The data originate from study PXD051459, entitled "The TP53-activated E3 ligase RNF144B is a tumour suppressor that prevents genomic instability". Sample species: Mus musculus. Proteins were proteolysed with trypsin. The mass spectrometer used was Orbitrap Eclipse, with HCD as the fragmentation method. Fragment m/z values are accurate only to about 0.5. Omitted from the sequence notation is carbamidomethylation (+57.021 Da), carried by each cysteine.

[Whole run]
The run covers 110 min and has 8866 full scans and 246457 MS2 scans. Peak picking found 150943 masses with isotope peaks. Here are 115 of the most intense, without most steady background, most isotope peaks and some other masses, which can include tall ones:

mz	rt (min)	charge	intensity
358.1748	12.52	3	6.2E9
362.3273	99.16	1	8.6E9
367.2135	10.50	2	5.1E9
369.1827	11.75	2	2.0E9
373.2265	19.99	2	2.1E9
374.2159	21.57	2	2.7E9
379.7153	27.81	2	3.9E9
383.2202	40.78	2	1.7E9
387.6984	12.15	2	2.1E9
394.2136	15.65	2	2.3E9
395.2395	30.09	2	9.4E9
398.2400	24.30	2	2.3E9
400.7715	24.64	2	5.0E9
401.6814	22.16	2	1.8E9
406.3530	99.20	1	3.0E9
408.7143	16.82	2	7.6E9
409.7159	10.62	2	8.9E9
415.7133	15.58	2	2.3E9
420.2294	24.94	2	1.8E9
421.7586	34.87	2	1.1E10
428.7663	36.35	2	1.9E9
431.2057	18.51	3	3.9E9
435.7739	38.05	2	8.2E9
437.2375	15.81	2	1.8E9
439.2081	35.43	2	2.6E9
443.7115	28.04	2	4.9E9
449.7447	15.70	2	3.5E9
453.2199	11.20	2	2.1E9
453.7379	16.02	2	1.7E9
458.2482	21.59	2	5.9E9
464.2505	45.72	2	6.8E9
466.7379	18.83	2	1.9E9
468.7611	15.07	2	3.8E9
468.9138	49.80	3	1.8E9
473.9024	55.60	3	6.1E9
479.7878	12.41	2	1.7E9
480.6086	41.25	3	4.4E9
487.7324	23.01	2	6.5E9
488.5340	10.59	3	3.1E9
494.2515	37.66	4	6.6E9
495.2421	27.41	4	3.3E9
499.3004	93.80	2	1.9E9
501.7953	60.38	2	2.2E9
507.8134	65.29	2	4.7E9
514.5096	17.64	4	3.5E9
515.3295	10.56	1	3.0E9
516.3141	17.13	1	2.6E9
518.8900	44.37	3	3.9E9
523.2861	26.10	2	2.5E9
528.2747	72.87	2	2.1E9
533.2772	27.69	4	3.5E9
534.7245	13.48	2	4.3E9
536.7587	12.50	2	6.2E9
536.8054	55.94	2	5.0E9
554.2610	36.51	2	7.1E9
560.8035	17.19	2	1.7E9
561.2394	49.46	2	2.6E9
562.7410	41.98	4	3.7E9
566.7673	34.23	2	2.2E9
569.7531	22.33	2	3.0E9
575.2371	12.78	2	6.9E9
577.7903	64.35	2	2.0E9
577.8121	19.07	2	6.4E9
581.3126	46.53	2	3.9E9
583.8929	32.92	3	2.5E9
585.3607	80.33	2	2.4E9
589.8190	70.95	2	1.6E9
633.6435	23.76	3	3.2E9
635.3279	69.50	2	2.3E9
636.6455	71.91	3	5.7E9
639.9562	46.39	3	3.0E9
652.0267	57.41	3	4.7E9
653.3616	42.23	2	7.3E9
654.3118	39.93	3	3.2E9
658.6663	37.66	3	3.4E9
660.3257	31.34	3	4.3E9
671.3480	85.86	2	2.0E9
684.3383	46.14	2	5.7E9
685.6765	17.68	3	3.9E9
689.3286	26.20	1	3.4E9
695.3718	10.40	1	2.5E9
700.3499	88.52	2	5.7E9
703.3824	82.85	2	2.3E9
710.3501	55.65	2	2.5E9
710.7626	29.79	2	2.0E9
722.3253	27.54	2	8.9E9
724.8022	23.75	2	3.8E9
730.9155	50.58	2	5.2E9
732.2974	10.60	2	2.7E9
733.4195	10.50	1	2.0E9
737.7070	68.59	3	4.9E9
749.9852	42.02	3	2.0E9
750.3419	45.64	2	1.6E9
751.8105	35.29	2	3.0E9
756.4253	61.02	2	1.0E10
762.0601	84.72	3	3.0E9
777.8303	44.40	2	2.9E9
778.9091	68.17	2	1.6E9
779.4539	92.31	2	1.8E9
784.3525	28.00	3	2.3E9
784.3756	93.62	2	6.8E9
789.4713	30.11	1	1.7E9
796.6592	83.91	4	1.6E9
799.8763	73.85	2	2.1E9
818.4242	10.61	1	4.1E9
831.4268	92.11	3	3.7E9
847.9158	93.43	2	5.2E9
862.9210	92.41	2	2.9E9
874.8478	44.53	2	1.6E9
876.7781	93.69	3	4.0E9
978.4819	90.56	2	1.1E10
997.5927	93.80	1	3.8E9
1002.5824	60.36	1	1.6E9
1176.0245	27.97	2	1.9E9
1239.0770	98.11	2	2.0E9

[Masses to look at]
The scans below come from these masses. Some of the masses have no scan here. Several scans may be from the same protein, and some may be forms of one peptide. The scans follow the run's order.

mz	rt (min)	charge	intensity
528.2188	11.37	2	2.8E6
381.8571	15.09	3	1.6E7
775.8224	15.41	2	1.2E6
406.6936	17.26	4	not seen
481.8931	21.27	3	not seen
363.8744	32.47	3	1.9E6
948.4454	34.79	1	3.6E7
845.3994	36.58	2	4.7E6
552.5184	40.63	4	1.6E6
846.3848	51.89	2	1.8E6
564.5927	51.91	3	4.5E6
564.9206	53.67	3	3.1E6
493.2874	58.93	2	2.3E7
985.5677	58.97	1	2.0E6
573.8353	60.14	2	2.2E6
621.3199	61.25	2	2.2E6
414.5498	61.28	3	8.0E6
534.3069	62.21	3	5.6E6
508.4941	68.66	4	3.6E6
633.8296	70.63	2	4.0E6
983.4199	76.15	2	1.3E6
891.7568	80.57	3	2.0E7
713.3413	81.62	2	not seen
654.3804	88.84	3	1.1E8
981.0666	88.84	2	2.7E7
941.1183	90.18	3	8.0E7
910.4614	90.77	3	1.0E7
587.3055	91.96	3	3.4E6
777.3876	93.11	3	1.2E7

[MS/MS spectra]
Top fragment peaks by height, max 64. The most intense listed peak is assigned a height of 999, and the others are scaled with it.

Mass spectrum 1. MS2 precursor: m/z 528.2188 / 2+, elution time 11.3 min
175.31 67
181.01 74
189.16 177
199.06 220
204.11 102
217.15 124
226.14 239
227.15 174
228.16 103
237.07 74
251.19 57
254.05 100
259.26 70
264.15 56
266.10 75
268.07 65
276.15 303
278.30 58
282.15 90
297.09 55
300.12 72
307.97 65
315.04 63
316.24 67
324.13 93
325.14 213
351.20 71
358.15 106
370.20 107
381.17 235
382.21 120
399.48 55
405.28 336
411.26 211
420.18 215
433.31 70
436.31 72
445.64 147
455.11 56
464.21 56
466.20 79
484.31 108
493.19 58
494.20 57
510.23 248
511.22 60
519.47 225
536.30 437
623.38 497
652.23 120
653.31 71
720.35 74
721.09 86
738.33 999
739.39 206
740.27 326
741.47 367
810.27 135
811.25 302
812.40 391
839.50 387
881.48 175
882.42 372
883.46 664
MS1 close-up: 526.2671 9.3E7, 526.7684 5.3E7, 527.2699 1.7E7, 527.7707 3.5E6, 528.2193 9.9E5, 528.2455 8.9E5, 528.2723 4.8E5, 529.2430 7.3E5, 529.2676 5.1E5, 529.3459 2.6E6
Match: ESTN(+0.98)SMETR
ID confidence: 0.99
Assigned peaks: y6 738.33, y5 623.38, y4 536.30, y7 839.50, y3 405.28, y2 276.15, precursor-H2O++ 519.47, b2-H2O 199.06, y7++ 420.18, y6 M+1 739.39, a2 189.16, b8 881.48, b2 217.15, y6-H2O 720.35, b3-H2O 300.12, y2-NH3 259.26, b4 433.31, y1 175.31

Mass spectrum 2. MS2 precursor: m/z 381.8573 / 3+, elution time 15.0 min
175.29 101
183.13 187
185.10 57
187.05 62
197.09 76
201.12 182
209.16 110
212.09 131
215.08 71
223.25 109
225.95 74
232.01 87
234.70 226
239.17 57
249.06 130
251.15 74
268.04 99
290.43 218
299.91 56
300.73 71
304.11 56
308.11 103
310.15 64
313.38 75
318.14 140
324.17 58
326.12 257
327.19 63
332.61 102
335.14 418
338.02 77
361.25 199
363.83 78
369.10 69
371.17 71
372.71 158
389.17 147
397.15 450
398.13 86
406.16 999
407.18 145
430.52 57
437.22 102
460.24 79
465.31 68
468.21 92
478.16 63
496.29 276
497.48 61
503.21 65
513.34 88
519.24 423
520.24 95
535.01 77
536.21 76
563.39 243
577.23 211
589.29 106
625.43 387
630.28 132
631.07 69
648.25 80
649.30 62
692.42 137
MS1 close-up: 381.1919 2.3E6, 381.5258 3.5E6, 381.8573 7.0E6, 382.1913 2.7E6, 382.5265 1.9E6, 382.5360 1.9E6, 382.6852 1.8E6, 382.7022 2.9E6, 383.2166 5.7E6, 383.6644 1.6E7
Match: STHAVELACR
ID confidence: 0.99
Assigned peaks: y3 406.16, b4 397.15, y4 519.24, y2 335.14, b6 625.43, b5 496.29, b3 326.12, y3-NH3 389.17, y3 M+1 407.18, y2-NH3 318.14, b3-H2O 308.11, y4 M+1 520.24, b4 M+1 398.13, y5 648.25, b5 M+1 497.48

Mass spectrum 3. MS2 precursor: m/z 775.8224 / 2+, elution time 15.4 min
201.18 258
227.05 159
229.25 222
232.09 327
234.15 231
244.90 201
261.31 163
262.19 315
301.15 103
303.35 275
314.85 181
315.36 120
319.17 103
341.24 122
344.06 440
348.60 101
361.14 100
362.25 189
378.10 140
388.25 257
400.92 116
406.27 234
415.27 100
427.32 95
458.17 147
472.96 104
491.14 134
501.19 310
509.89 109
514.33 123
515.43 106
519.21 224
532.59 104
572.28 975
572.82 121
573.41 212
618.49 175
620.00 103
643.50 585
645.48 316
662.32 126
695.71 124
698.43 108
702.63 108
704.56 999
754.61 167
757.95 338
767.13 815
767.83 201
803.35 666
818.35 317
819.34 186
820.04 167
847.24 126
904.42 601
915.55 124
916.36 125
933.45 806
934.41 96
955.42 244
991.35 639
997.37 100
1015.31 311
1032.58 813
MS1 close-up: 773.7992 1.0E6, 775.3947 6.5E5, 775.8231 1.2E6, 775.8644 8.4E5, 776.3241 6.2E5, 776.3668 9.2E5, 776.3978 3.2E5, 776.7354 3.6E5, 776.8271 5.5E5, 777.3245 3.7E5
Match: VEDESSTCAPQDGR
ID confidence: 0.99
Assigned peaks: y5 572.28, precursor-H2O++ 767.13, y7 803.35, y9 991.35, y8 904.42, y6 643.50, b3 344.06, y2 232.09, a2 201.18, b2 229.25, y4-NH3 458.17

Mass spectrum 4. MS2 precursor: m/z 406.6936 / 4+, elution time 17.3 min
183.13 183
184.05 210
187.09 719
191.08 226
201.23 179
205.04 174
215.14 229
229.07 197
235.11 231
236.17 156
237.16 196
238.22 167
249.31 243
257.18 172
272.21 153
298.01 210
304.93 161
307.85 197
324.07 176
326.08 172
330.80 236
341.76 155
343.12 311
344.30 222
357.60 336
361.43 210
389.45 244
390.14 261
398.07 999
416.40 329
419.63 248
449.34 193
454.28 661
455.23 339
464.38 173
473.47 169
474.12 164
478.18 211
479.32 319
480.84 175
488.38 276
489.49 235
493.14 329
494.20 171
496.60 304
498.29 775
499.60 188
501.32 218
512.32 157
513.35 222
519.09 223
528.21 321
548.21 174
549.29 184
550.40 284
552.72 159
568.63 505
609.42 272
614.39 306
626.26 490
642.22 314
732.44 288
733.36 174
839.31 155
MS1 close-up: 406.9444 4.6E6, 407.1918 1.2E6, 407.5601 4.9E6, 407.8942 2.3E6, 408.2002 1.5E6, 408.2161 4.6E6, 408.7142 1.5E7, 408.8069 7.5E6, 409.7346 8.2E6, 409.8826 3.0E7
Match: INNFCHSHCPPIK
ID confidence: 0.99
Assigned peaks: y4 454.28, y9++ 568.63, y10++ 642.22, y5 614.39, y8++ 488.38

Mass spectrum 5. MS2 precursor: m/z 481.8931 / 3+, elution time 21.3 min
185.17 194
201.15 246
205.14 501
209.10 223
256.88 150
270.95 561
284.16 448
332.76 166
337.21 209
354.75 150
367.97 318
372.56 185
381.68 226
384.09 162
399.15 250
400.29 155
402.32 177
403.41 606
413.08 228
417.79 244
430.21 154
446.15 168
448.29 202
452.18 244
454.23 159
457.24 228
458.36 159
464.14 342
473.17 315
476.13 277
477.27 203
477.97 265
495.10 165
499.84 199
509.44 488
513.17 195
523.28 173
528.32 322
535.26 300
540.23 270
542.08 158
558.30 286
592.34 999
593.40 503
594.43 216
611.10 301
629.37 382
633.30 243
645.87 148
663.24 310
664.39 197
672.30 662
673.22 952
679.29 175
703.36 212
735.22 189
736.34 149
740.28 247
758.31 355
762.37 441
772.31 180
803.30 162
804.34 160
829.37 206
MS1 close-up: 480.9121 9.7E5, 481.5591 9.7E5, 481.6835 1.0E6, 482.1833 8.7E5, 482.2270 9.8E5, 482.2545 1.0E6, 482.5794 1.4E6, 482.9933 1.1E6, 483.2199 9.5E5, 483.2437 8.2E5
Match: RVGSGTNVCELHD
ID confidence: 0.99
Assigned peaks: y5 673.22, b7 672.30, y2 270.95, b6 558.30, precursor-H2O+++ 476.13, b5 457.24, y4 513.17, y6 772.31, y3 384.09

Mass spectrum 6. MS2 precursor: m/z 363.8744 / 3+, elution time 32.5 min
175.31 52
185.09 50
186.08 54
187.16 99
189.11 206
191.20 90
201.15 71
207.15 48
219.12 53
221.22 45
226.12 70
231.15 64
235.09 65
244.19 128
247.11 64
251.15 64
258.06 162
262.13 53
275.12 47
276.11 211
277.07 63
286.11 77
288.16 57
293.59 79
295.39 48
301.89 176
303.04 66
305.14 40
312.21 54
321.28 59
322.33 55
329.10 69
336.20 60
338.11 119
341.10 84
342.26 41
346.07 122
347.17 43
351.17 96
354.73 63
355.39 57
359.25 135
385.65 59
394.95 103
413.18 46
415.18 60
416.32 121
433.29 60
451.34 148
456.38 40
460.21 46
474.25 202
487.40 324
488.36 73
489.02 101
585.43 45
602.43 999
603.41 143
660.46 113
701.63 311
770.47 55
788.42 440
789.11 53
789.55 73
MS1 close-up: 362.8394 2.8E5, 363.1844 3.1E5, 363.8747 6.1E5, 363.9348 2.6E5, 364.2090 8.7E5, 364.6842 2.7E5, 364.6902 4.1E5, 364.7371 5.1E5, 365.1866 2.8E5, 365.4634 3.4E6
Match: IGMSVN(+0.98)ALRK
ID confidence: 0.99
Assigned peaks: y5 602.43, y7 788.42, y4 487.40, y6 701.63, y5++ 301.89, y8-H2O++ 451.34, y4++ 244.19, y3 416.32, b7++ 338.11, y7++ 394.95, y9++ 489.02, y6++ 351.17

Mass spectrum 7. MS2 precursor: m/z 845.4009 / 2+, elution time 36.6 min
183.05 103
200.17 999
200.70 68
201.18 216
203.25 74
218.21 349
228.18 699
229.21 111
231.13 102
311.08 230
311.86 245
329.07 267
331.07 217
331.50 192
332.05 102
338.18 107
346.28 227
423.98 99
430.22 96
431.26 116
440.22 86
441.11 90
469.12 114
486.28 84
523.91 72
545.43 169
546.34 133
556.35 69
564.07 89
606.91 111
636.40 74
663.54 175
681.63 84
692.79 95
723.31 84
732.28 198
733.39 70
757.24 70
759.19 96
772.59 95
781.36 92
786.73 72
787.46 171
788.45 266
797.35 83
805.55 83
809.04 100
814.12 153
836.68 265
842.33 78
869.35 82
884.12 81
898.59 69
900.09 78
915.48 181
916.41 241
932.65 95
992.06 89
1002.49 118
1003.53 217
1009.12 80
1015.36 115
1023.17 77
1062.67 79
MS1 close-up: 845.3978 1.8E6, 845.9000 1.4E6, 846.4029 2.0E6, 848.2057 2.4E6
Match: NLTEDN(+0.98)SQNQDVIAK
ID confidence: 0.40
Runners-up: NLTEDNSQN(+0.98)QDVIAK 0.30; NLTEDNSQ(+0.98)NQDVIAK 0.15; NLTEDNSQNQ(+0.98)DVIAK 0.10
Assigned peaks, assuming the first: a2 200.17, b2 228.18, y2 218.21, b3 329.07, y14++ 788.45, precursor-H2O++ 836.68, b3-H2O 311.08, y3 331.07, y8 915.48, y7 787.46, y5 545.43, y9 1002.49, y4 or a4 430.22, b4-NH3 441.11, b4-H2O 440.22, y12++ 681.63, b7-H2O 757.24, y8-NH3 898.59, b5-NH3 556.35

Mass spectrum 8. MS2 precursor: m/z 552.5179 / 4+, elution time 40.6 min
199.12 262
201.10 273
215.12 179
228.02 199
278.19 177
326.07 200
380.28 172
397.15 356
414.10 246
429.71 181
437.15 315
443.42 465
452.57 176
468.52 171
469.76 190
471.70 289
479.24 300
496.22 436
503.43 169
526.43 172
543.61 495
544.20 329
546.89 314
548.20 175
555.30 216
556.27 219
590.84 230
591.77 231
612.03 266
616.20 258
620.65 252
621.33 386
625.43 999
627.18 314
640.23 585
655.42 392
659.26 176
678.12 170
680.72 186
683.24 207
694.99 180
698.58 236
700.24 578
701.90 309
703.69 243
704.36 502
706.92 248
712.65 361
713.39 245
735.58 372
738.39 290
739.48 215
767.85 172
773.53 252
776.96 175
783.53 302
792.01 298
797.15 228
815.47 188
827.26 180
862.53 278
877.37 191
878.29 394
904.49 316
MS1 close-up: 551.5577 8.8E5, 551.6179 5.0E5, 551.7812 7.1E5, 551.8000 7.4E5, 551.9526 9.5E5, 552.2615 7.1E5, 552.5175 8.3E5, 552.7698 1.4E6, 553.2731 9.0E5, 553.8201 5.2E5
Relative to scan 2, the neutral mass is about 1063.49 Da heavier. Shared peaks include scan 2's b3, b4, b5 and b6.
Match: STHAVELACRDPSQVEHLAS
ID confidence: 0.99
Assigned peaks: b6 625.43, b17+++ 640.23, y12++ 700.24, b5 496.22, y6 655.42, y13++ 735.58, b4 397.15, y7 783.53, y14++ 792.01, b7 738.39, b4++ 199.12, y5 556.27, b3 326.07, precursor-H2O++++ 548.20, b14++ 776.96

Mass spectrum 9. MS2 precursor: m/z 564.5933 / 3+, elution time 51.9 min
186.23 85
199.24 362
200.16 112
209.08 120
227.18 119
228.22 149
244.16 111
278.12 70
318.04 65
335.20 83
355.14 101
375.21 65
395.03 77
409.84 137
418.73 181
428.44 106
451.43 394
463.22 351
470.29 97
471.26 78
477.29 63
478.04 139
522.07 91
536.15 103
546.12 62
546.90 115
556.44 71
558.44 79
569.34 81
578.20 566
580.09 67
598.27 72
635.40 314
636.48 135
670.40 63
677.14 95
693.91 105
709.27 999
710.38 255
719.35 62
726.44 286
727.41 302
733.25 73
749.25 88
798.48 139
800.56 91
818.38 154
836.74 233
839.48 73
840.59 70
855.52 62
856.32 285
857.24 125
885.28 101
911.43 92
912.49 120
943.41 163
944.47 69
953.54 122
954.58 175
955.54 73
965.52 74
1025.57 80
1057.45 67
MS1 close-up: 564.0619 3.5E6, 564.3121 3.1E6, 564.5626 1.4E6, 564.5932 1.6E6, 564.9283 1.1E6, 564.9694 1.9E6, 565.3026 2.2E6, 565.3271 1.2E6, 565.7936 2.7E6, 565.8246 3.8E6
Match: HAELIANSFMDQCR
ID confidence: 0.99
Assigned peaks: y5 709.27, y4 578.20, b4 451.43, y3 463.22, b6 635.40, y6 856.32, y5 M+1 710.38, b8++ 418.73, y7 943.41, b8-H2O 818.38, b8-H2O++ 409.84, b6 M+1 636.48, y6 M+1 857.24, b2 209.08, y5++ 355.14, y2 335.20, b9-H2O 965.52, y7 M+1 944.47, y8 1057.45, b7++ 375.21, b12-H2O++ 670.40

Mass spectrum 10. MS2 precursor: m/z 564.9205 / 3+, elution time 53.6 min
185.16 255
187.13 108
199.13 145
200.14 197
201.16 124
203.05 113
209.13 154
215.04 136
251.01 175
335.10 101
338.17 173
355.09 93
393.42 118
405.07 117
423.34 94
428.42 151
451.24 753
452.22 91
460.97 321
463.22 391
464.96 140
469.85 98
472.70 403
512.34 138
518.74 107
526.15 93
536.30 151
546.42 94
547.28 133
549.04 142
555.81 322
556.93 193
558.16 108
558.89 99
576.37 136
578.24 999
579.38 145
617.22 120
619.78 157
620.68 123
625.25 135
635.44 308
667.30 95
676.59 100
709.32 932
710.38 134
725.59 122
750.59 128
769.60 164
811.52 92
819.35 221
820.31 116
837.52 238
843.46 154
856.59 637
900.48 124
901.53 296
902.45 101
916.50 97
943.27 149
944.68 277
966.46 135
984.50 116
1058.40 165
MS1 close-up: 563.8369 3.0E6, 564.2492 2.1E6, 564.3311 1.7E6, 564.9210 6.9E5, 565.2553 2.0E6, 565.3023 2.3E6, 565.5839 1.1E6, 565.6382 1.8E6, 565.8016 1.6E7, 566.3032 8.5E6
Against scan 9, this peptide measures about 0.98 Da heavier. Recurring here: scan 9's b2, b4, b6, y2, y3, y4 and y5.
Match: HAELIAN(+0.98)SFMDQCR
ID confidence: 0.98
Assigned peaks: y4 578.24, y5 709.32, b4 451.24, y3 463.22, b6 635.44, b8 837.52, b3 338.17, y8 1058.40, b2 209.13, a5 536.30, y4 M+1 579.38, b9-H2O 966.46, y5 M+1 710.38, b9 984.50, y2 335.10, b4 M+1 452.22

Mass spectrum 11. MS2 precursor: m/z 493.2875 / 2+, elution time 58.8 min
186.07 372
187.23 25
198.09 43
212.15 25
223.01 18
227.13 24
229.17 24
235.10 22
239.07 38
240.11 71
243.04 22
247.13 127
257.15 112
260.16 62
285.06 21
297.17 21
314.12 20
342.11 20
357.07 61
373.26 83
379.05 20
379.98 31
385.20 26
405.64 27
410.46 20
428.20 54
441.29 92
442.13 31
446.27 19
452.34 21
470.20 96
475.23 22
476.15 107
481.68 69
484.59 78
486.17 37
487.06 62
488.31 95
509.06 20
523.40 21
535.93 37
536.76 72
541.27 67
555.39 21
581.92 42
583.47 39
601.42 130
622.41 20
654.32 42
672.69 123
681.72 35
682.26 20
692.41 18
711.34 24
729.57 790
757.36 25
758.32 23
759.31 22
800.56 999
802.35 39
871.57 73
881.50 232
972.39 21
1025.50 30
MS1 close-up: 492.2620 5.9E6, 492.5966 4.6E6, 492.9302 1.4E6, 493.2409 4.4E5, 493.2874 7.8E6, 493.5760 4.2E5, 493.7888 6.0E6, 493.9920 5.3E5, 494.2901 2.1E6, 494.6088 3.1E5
Match: NAAGALDLLK
ID confidence: 0.99
Assigned peaks: y8 800.56, y7 729.57, b2 186.07, y5 601.42, b3 257.15, a6 or y4-H2O 470.20, y4 488.31, y3 373.26, y9 871.57, b3-NH3 240.11, y2 260.16, y5-H2O 583.47, b3-H2O 239.07, b5 385.20, a3 229.17, b4-NH3 297.17, b4 314.12

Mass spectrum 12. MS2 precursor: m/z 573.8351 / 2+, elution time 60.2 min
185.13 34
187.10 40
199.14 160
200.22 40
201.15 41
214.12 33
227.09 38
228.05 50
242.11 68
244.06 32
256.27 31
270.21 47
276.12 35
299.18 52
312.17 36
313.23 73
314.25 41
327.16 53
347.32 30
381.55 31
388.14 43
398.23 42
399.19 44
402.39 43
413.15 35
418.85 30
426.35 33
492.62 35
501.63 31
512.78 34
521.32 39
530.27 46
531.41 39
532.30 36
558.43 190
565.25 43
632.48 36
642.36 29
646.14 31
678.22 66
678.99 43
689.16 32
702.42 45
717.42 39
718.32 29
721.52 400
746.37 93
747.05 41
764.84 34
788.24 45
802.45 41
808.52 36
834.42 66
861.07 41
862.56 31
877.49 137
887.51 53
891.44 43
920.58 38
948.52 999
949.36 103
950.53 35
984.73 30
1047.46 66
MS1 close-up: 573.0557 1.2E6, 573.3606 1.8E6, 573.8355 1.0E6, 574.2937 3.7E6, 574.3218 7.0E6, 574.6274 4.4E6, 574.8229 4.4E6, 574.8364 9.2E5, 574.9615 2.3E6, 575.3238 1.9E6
Match: VVGGIYGVLNR
ID confidence: 0.99
Assigned peaks: y9 948.52, y6 721.52, y5 558.43, b2 199.14, y9 M+1 949.36, b4 313.23, y7 834.42, y3 402.39, y8 891.44, b5 426.35, b3 256.27

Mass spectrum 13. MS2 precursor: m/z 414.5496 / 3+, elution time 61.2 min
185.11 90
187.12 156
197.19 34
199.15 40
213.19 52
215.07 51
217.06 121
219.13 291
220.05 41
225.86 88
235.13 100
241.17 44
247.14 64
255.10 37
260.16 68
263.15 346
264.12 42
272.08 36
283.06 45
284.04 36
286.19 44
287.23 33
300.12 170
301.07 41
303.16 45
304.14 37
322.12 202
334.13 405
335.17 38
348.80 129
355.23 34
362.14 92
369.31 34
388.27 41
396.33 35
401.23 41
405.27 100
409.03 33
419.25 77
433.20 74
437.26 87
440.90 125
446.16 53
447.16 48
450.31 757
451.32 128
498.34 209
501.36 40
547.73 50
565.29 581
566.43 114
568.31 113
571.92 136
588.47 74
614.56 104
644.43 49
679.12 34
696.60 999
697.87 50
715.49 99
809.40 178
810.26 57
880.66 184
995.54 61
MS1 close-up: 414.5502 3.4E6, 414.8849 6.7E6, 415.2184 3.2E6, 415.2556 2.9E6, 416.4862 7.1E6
Match: VFDAIMN(+0.98)FRK
ID confidence: 0.98
Assigned peaks: y3 450.31, y4 565.29, a3 334.13, a2 219.13, y8++ 498.34, y6 809.40, y9++ 571.92, y5++ 348.80, y3 M+1 451.32, y7++ 440.90, y4 M+1 566.43, y6++ 405.27, b3 362.14, y3++ 225.86, b4 433.20, b2 247.14, y8 995.54, y6 M+1 810.26, y2 303.16, y2-NH3 286.19

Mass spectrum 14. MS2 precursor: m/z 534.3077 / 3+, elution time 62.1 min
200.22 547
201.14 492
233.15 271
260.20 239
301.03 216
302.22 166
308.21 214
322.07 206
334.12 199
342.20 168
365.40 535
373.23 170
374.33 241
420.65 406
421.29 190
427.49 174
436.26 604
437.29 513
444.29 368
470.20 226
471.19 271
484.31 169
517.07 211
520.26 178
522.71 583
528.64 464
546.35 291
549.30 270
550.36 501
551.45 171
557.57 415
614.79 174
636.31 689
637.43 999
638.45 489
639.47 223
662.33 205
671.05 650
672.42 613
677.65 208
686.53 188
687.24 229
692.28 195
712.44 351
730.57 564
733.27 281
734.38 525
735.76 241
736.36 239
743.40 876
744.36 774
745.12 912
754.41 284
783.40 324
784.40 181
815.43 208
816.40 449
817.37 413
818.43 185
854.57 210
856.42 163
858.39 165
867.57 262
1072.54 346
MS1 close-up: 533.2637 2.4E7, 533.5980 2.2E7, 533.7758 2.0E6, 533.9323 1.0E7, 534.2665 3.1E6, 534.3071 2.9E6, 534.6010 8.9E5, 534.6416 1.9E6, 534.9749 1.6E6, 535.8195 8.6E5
Match: MVQKKN(+0.98)AAGALDLLK
ID confidence: 0.95
Assigned peaks: y6 672.42, y9++ 436.26, b6 730.57, y7++ 365.40, precursor-H2O+++ 528.64, b11++ 557.57, y4-NH3 471.19, y14++ 735.76, y2 260.20, b4-NH3 or y4-H2O 470.20, b5++ 308.21, b13-H2O++ 662.33, b12++ 614.79, y3 373.23, b3-NH3 342.20

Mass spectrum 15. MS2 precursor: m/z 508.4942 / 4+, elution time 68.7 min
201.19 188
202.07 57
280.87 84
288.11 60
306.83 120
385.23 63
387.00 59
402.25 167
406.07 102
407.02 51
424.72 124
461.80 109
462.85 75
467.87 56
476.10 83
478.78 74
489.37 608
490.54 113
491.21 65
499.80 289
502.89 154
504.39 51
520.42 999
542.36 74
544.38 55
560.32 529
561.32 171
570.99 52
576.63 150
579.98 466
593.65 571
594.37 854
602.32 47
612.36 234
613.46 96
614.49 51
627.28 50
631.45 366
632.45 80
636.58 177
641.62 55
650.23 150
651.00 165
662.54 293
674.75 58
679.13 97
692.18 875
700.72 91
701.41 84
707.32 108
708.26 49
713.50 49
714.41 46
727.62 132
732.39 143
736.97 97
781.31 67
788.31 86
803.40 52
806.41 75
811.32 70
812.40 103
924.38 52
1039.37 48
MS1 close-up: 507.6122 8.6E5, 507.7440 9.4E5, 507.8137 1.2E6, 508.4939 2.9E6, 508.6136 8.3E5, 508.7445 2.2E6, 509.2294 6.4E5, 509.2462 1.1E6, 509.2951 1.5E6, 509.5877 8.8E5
Match: DDDRN(+0.98)GHIDFITAASNLR
ID confidence: 0.85
Runners-up: something unlisted 0.15
Assigned peaks: b9++ 520.42, y4 489.37, b10++ 593.65, y5 560.32, y6 631.45, y5 M+1 561.32, y3 402.25, b11++ 650.23, y7 732.39, y4 M+1 490.54, b7++ 406.07, b12++ 700.72, y5++ 280.87, y6 M+1 632.45, b15-H2O++ 806.41, y5-H2O 542.36, b7 811.32, y3-NH3 385.23, y2 288.11, b8 924.38, b9 1039.37

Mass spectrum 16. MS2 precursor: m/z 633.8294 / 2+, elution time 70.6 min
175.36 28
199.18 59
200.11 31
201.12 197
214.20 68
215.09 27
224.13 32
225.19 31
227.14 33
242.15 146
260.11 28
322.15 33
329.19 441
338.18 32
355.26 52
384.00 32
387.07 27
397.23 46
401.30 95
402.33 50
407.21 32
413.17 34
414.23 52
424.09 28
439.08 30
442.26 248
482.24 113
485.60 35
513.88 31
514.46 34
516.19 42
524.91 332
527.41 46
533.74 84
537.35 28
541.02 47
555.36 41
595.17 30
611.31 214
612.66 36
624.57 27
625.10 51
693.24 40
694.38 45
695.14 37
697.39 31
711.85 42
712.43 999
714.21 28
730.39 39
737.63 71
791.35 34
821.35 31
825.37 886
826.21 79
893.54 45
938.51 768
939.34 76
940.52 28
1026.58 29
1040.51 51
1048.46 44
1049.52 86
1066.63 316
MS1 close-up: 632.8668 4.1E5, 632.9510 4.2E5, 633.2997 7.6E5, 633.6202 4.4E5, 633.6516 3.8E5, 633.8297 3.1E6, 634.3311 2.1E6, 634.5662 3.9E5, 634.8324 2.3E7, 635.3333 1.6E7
Match: SLQLITECFR
ID confidence: 0.99
Assigned peaks: y5 712.43, y6 825.37, y7 938.51, b3 329.19, y8-H2O++ 524.91, y8 1066.63, b4 442.26, y4 611.31, b2 201.12, y3 482.24, y8-NH3 1049.52, y8++ 533.74, y6 M+1 826.21, y7 M+1 939.34, a4 414.23, a5 527.41, y5-H2O 694.38, y8-H2O 1048.46, b5 555.36, y6++ 413.17, y2 322.15, b5-H2O 537.35

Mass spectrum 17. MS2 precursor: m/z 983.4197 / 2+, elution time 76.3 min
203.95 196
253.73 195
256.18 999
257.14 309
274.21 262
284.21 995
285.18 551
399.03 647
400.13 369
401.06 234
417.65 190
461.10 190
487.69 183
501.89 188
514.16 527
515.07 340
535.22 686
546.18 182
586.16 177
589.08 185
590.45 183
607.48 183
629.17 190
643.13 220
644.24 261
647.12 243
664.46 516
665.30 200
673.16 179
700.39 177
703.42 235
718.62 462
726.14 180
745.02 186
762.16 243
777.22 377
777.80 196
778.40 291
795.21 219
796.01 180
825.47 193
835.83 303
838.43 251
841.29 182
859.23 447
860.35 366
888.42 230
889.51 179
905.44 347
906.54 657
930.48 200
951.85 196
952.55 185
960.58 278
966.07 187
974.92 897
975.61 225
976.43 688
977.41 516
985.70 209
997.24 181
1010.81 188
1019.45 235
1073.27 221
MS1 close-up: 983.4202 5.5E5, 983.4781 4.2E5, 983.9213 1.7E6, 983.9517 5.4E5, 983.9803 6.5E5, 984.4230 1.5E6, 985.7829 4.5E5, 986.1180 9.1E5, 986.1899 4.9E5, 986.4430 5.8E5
Match: PWDDETDMAQLETCVR
ID confidence: 0.99
Assigned peaks: a2 or y2-H2O 256.18, b2 284.21, y8 976.43, y4 535.22, b3 399.03, b4 514.16, y5 664.46, y8 M+1 977.41, b7 859.23, y6 777.22, y7 905.44, y2 274.21, y7-NH3 888.42, b5 643.13, y5 M+1 665.30, b7-H2O 841.29, b6-H2O 726.14

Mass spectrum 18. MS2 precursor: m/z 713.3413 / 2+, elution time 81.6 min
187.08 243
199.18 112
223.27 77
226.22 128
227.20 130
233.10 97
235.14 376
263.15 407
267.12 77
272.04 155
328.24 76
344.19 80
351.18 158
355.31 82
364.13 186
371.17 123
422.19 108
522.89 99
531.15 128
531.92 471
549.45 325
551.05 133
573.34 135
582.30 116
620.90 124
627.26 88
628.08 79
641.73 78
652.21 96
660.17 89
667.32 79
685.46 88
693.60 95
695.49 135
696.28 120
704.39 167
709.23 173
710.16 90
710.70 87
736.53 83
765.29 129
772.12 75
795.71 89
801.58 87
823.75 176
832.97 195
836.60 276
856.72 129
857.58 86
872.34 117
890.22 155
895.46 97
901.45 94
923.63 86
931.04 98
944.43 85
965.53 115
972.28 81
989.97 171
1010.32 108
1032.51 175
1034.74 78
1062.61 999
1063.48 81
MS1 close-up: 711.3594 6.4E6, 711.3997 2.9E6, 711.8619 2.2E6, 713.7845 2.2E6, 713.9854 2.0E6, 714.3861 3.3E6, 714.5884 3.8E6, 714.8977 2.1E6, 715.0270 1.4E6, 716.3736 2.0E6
Match: MMTPEALTEAFGK
ID confidence: 0.99
Assigned peaks: y10 1062.61, y10++ 531.92, b2 263.15, a2 235.14, y8 836.60, y2-NH3 187.08, b3 364.13, precursor-H2O++ 704.39, y3 351.18, y7 765.29, y11++ 582.30, y9 965.53, y4 422.19, y6 652.21, y10 M+1 1063.48

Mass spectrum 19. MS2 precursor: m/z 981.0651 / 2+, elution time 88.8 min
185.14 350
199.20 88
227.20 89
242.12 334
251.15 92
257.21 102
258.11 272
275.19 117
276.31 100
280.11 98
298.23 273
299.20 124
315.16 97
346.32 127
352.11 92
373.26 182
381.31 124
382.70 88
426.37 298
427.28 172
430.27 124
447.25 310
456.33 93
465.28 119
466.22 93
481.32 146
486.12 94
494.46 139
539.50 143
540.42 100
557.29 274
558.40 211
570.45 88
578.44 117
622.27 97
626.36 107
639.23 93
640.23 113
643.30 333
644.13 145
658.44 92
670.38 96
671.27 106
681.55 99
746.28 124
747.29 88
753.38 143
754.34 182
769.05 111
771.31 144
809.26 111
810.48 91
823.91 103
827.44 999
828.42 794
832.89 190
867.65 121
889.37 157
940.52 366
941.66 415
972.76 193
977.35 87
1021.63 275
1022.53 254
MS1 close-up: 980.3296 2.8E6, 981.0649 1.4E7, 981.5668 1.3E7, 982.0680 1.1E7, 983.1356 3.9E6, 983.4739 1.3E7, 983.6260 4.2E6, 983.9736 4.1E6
Match: ALLQMITIHLPSPVTAQK
ID confidence: 0.99
Assigned peaks: y8 827.44, y9 940.52, b2 185.14, y6 643.30, y4 447.25, b4 426.37, b9 1021.63, b5 557.29, b3 298.23, y2-NH3 258.11, b7-NH3 754.34, y6 M+1 644.13, b7 771.31, y10++ 539.50, b7-H2O 753.38, y3 346.32, y4-NH3 430.27, y2 275.19, y6-NH3 626.36, b3-H2O 280.11, b6 670.38

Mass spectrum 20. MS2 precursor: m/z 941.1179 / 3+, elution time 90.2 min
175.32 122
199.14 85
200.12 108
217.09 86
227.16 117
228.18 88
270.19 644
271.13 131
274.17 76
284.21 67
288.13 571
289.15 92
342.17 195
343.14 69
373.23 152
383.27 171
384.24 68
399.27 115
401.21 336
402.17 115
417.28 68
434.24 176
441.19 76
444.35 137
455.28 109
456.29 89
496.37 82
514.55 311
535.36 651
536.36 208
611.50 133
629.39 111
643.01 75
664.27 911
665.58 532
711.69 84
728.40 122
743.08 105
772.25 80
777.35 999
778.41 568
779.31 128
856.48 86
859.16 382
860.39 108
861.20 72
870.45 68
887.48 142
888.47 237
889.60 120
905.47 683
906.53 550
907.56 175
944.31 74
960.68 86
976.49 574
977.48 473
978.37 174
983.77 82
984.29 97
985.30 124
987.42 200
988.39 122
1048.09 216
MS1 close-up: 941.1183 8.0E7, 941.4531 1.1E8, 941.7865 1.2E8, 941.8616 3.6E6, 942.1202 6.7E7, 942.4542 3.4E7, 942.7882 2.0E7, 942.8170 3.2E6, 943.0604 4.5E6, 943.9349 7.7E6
Against scan 17, the neutral mass is about 855.51 Da heavier. Shared peaks include scan 17's y2, y4, y5, y6, y7 and y8.
Match: SSILLDVKPWDDETDMAQLETCVR
ID confidence: 0.99
Assigned peaks: y6 777.35, y5 664.27, y7 905.47, y4 535.36, b3-H2O 270.19, y8 976.49, b3 288.13, y6 M+1 778.41, b4 401.21, y7-NH3 888.47, y4 M+1 536.36, y3 434.24, b4-H2O 383.27, a4 373.23, y7-H2O 887.48, b7 728.40, y7-NH3 M+1 889.60, b4 M+1 402.17, b6 629.39, b8 856.48, y16++ 983.77, b5-H2O 496.37, y2 274.17, y3-NH3 417.28

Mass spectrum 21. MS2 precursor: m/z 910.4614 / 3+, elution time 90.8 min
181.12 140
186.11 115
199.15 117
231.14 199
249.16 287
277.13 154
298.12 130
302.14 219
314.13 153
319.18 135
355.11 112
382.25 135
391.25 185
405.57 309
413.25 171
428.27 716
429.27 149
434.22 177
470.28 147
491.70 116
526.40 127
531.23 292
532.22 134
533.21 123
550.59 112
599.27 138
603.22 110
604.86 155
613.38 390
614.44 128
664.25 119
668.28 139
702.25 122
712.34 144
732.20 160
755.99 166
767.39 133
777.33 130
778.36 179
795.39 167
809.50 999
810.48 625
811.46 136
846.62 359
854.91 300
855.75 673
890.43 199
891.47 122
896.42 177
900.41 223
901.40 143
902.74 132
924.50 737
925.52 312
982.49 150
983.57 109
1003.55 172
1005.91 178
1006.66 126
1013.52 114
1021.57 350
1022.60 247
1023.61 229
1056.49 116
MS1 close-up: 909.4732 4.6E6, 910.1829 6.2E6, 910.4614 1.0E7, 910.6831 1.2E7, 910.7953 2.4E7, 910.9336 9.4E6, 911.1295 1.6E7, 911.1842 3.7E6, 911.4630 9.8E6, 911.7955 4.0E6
Match: TEFTQGMILPTVN(+0.98)GESVDPVGQPALK
ID confidence: 0.90
Assigned peaks: y8 809.50, y9 924.50, y4 428.27, y6 613.38, b9 1021.57, y9 M+1 925.52, y8++ 405.57, y17++ 854.91, b9 M+1 1022.60, y10 1023.61, b2 231.14, b8-H2O 890.43, b7-NH3 778.36, b7 795.39, y15++ 755.99, y4 M+1 429.27, y7 712.34, a7 767.39, b7-H2O 777.33, y6 M+1 614.44, b8-H2O M+1 891.47, b6 664.25

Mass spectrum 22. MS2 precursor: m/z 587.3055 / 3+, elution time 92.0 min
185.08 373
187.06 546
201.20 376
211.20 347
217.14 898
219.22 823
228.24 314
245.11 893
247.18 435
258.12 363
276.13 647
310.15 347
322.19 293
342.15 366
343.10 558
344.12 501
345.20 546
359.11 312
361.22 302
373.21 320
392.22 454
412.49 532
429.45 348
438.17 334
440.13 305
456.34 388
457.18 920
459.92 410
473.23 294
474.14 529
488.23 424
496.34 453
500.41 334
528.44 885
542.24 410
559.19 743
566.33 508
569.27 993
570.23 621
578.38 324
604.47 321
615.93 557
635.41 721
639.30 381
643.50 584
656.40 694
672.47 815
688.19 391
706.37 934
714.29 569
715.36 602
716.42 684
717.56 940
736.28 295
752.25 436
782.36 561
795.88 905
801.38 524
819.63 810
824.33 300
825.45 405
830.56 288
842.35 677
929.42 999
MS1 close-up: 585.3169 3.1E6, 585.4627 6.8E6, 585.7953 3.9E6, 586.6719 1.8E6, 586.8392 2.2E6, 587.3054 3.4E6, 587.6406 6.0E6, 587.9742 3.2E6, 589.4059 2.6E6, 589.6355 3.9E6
Match: VFTTQELVQAFTHAPA
ID confidence: 0.99
Assigned peaks: b6 706.37, a2 219.22, y12++ 656.40, y8 842.35, y6 643.50, y7 714.29, y2 187.06, y5 496.34, b13++ 752.25, b2 247.18, b8++ 459.92, y3 258.12, y8-H2O 824.33, y6++ 322.19, y15++ 830.56

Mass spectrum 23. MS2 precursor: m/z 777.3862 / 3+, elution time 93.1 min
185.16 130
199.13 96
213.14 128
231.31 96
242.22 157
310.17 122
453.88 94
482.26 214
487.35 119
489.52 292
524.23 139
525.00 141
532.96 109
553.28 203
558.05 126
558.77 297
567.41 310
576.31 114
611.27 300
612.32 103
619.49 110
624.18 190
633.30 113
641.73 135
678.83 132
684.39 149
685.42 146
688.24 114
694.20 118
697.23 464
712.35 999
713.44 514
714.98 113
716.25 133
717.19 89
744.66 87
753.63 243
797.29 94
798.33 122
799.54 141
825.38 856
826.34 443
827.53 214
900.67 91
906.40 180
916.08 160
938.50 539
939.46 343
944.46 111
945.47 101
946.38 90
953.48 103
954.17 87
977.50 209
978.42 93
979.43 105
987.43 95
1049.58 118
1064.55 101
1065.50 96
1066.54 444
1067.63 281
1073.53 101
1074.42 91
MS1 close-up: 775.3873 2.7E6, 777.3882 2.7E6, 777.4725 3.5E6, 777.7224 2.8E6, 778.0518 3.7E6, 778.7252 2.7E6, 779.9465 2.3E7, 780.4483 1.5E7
Compared with scan 16, the neutral mass is about 1063.49 Da heavier. Recurring here: that scan's y3, y4, y5, y6, y7 and y8.
Match: DPSQVEHLASSLQLITECFR
ID confidence: 0.99
Assigned peaks: y5 712.35, y6 825.38, y7 938.50, y5 M+1 713.44, b13++ 697.23, y8 1066.54, y6 M+1 826.34, y7 M+1 939.46, b11-H2O++ 567.41, y4 611.27, b9++ 489.52, y8 M+1 1067.63, b14++ 753.63, y3 482.26, b9 977.50, b8 906.40, b17-H2O++ 916.08, a2 185.16, b2 213.14, b11++ 576.31, b10++ 532.96, y4 M+1 612.32, b10 1064.55, b8++ 453.88, b9 M+1 978.42

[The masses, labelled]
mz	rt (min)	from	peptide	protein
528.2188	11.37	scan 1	ESTN(+0.98)SMETR	Vbp1
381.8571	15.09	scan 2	STHAVELACR	Atxn10
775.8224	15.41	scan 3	VEDESSTCAPQDGR	Washc2
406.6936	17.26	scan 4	INNFCHSHCPPIK	Uba6
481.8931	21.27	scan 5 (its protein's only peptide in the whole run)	RVGSGTNVCELHD	Iftap (rests on one peptide)
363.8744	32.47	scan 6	IGMSVN(+0.98)ALRK	Tcea1
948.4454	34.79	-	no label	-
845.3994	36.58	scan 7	NLTEDN(+0.98)SQNQDVIAK (site uncertain)	Atxn10
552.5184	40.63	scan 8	STHAVELACRDPSQVEHLAS	Atxn10
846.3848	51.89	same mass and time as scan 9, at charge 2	HAELIANSFMDQCR	Atxn10
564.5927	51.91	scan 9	HAELIANSFMDQCR	Atxn10
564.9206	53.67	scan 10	HAELIAN(+0.98)SFMDQCR	Atxn10
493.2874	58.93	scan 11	NAAGALDLLK	Tcea1
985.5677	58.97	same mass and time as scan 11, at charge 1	NAAGALDLLK	Tcea1
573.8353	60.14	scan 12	VVGGIYGVLNR	Eef2
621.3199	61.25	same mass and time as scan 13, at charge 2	VFDAIMN(+0.98)FRK	Eef2
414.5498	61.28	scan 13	VFDAIMN(+0.98)FRK	Eef2
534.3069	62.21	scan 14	MVQKKN(+0.98)AAGALDLLK	Tcea1
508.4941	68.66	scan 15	DDDRN(+0.98)GHIDFITAASNLR	Uba6
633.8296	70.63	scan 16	SLQLITECFR	Atxn10
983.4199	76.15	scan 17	PWDDETDMAQLETCVR	Eef1d
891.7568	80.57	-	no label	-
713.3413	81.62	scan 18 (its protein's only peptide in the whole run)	MMTPEALTEAFGK	Nt5dc1 (rests on one peptide)
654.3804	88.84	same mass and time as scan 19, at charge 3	ALLQMITIHLPSPVTAQK	Eef2
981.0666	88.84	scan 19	ALLQMITIHLPSPVTAQK	Eef2
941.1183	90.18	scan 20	SSILLDVKPWDDETDMAQLETCVR	Eef1d
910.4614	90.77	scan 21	TEFTQGMILPTVN(+0.98)GESVDPVGQPALK	Ahsa1
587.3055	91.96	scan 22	VFTTQELVQAFTHAPA	Ahsa1
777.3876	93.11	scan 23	DPSQVEHLASSLQLITECFR	Atxn10

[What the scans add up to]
- Scans 2, 7, 8, 9, 10, 16 and 23: 6 peptides of Ataxin-10 (Atxn10, P28658). These scans cover residues 57-86, 271-284 and 424-438 of its 475 residues.
- Scans 4 and 15: 2 peptides of Ubiquitin-like modifier-activating enzyme 6 (Uba6, Q8C7R4). These scans cover residues 170-182 and 852-869 of its 1053 residues.
- Scans 6, 11 and 14: 3 peptides of Transcription elongation factor A protein 1 (Tcea1, P10711). These scans cover residues 15-29 and 46-55 of its 301 residues.
- Scans 12, 13 and 19: 3 peptides of Elongation factor 2 (Eef2, P58252). These scans cover residues 300-309, 349-366 and 755-765 of its 858 residues.
- Scans 17 and 20: 2 peptides of Elongation factor 1-delta (Eef1d, P57776). These scans cover residues 196-219 of its 281 residues.
- Scans 21 and 22: 2 peptides of Activator of 90 kDa heat shock protein ATPase homolog 1 (Ahsa1, Q8BK64). These scans cover residues 157-182 and 225-240 of its 338 residues.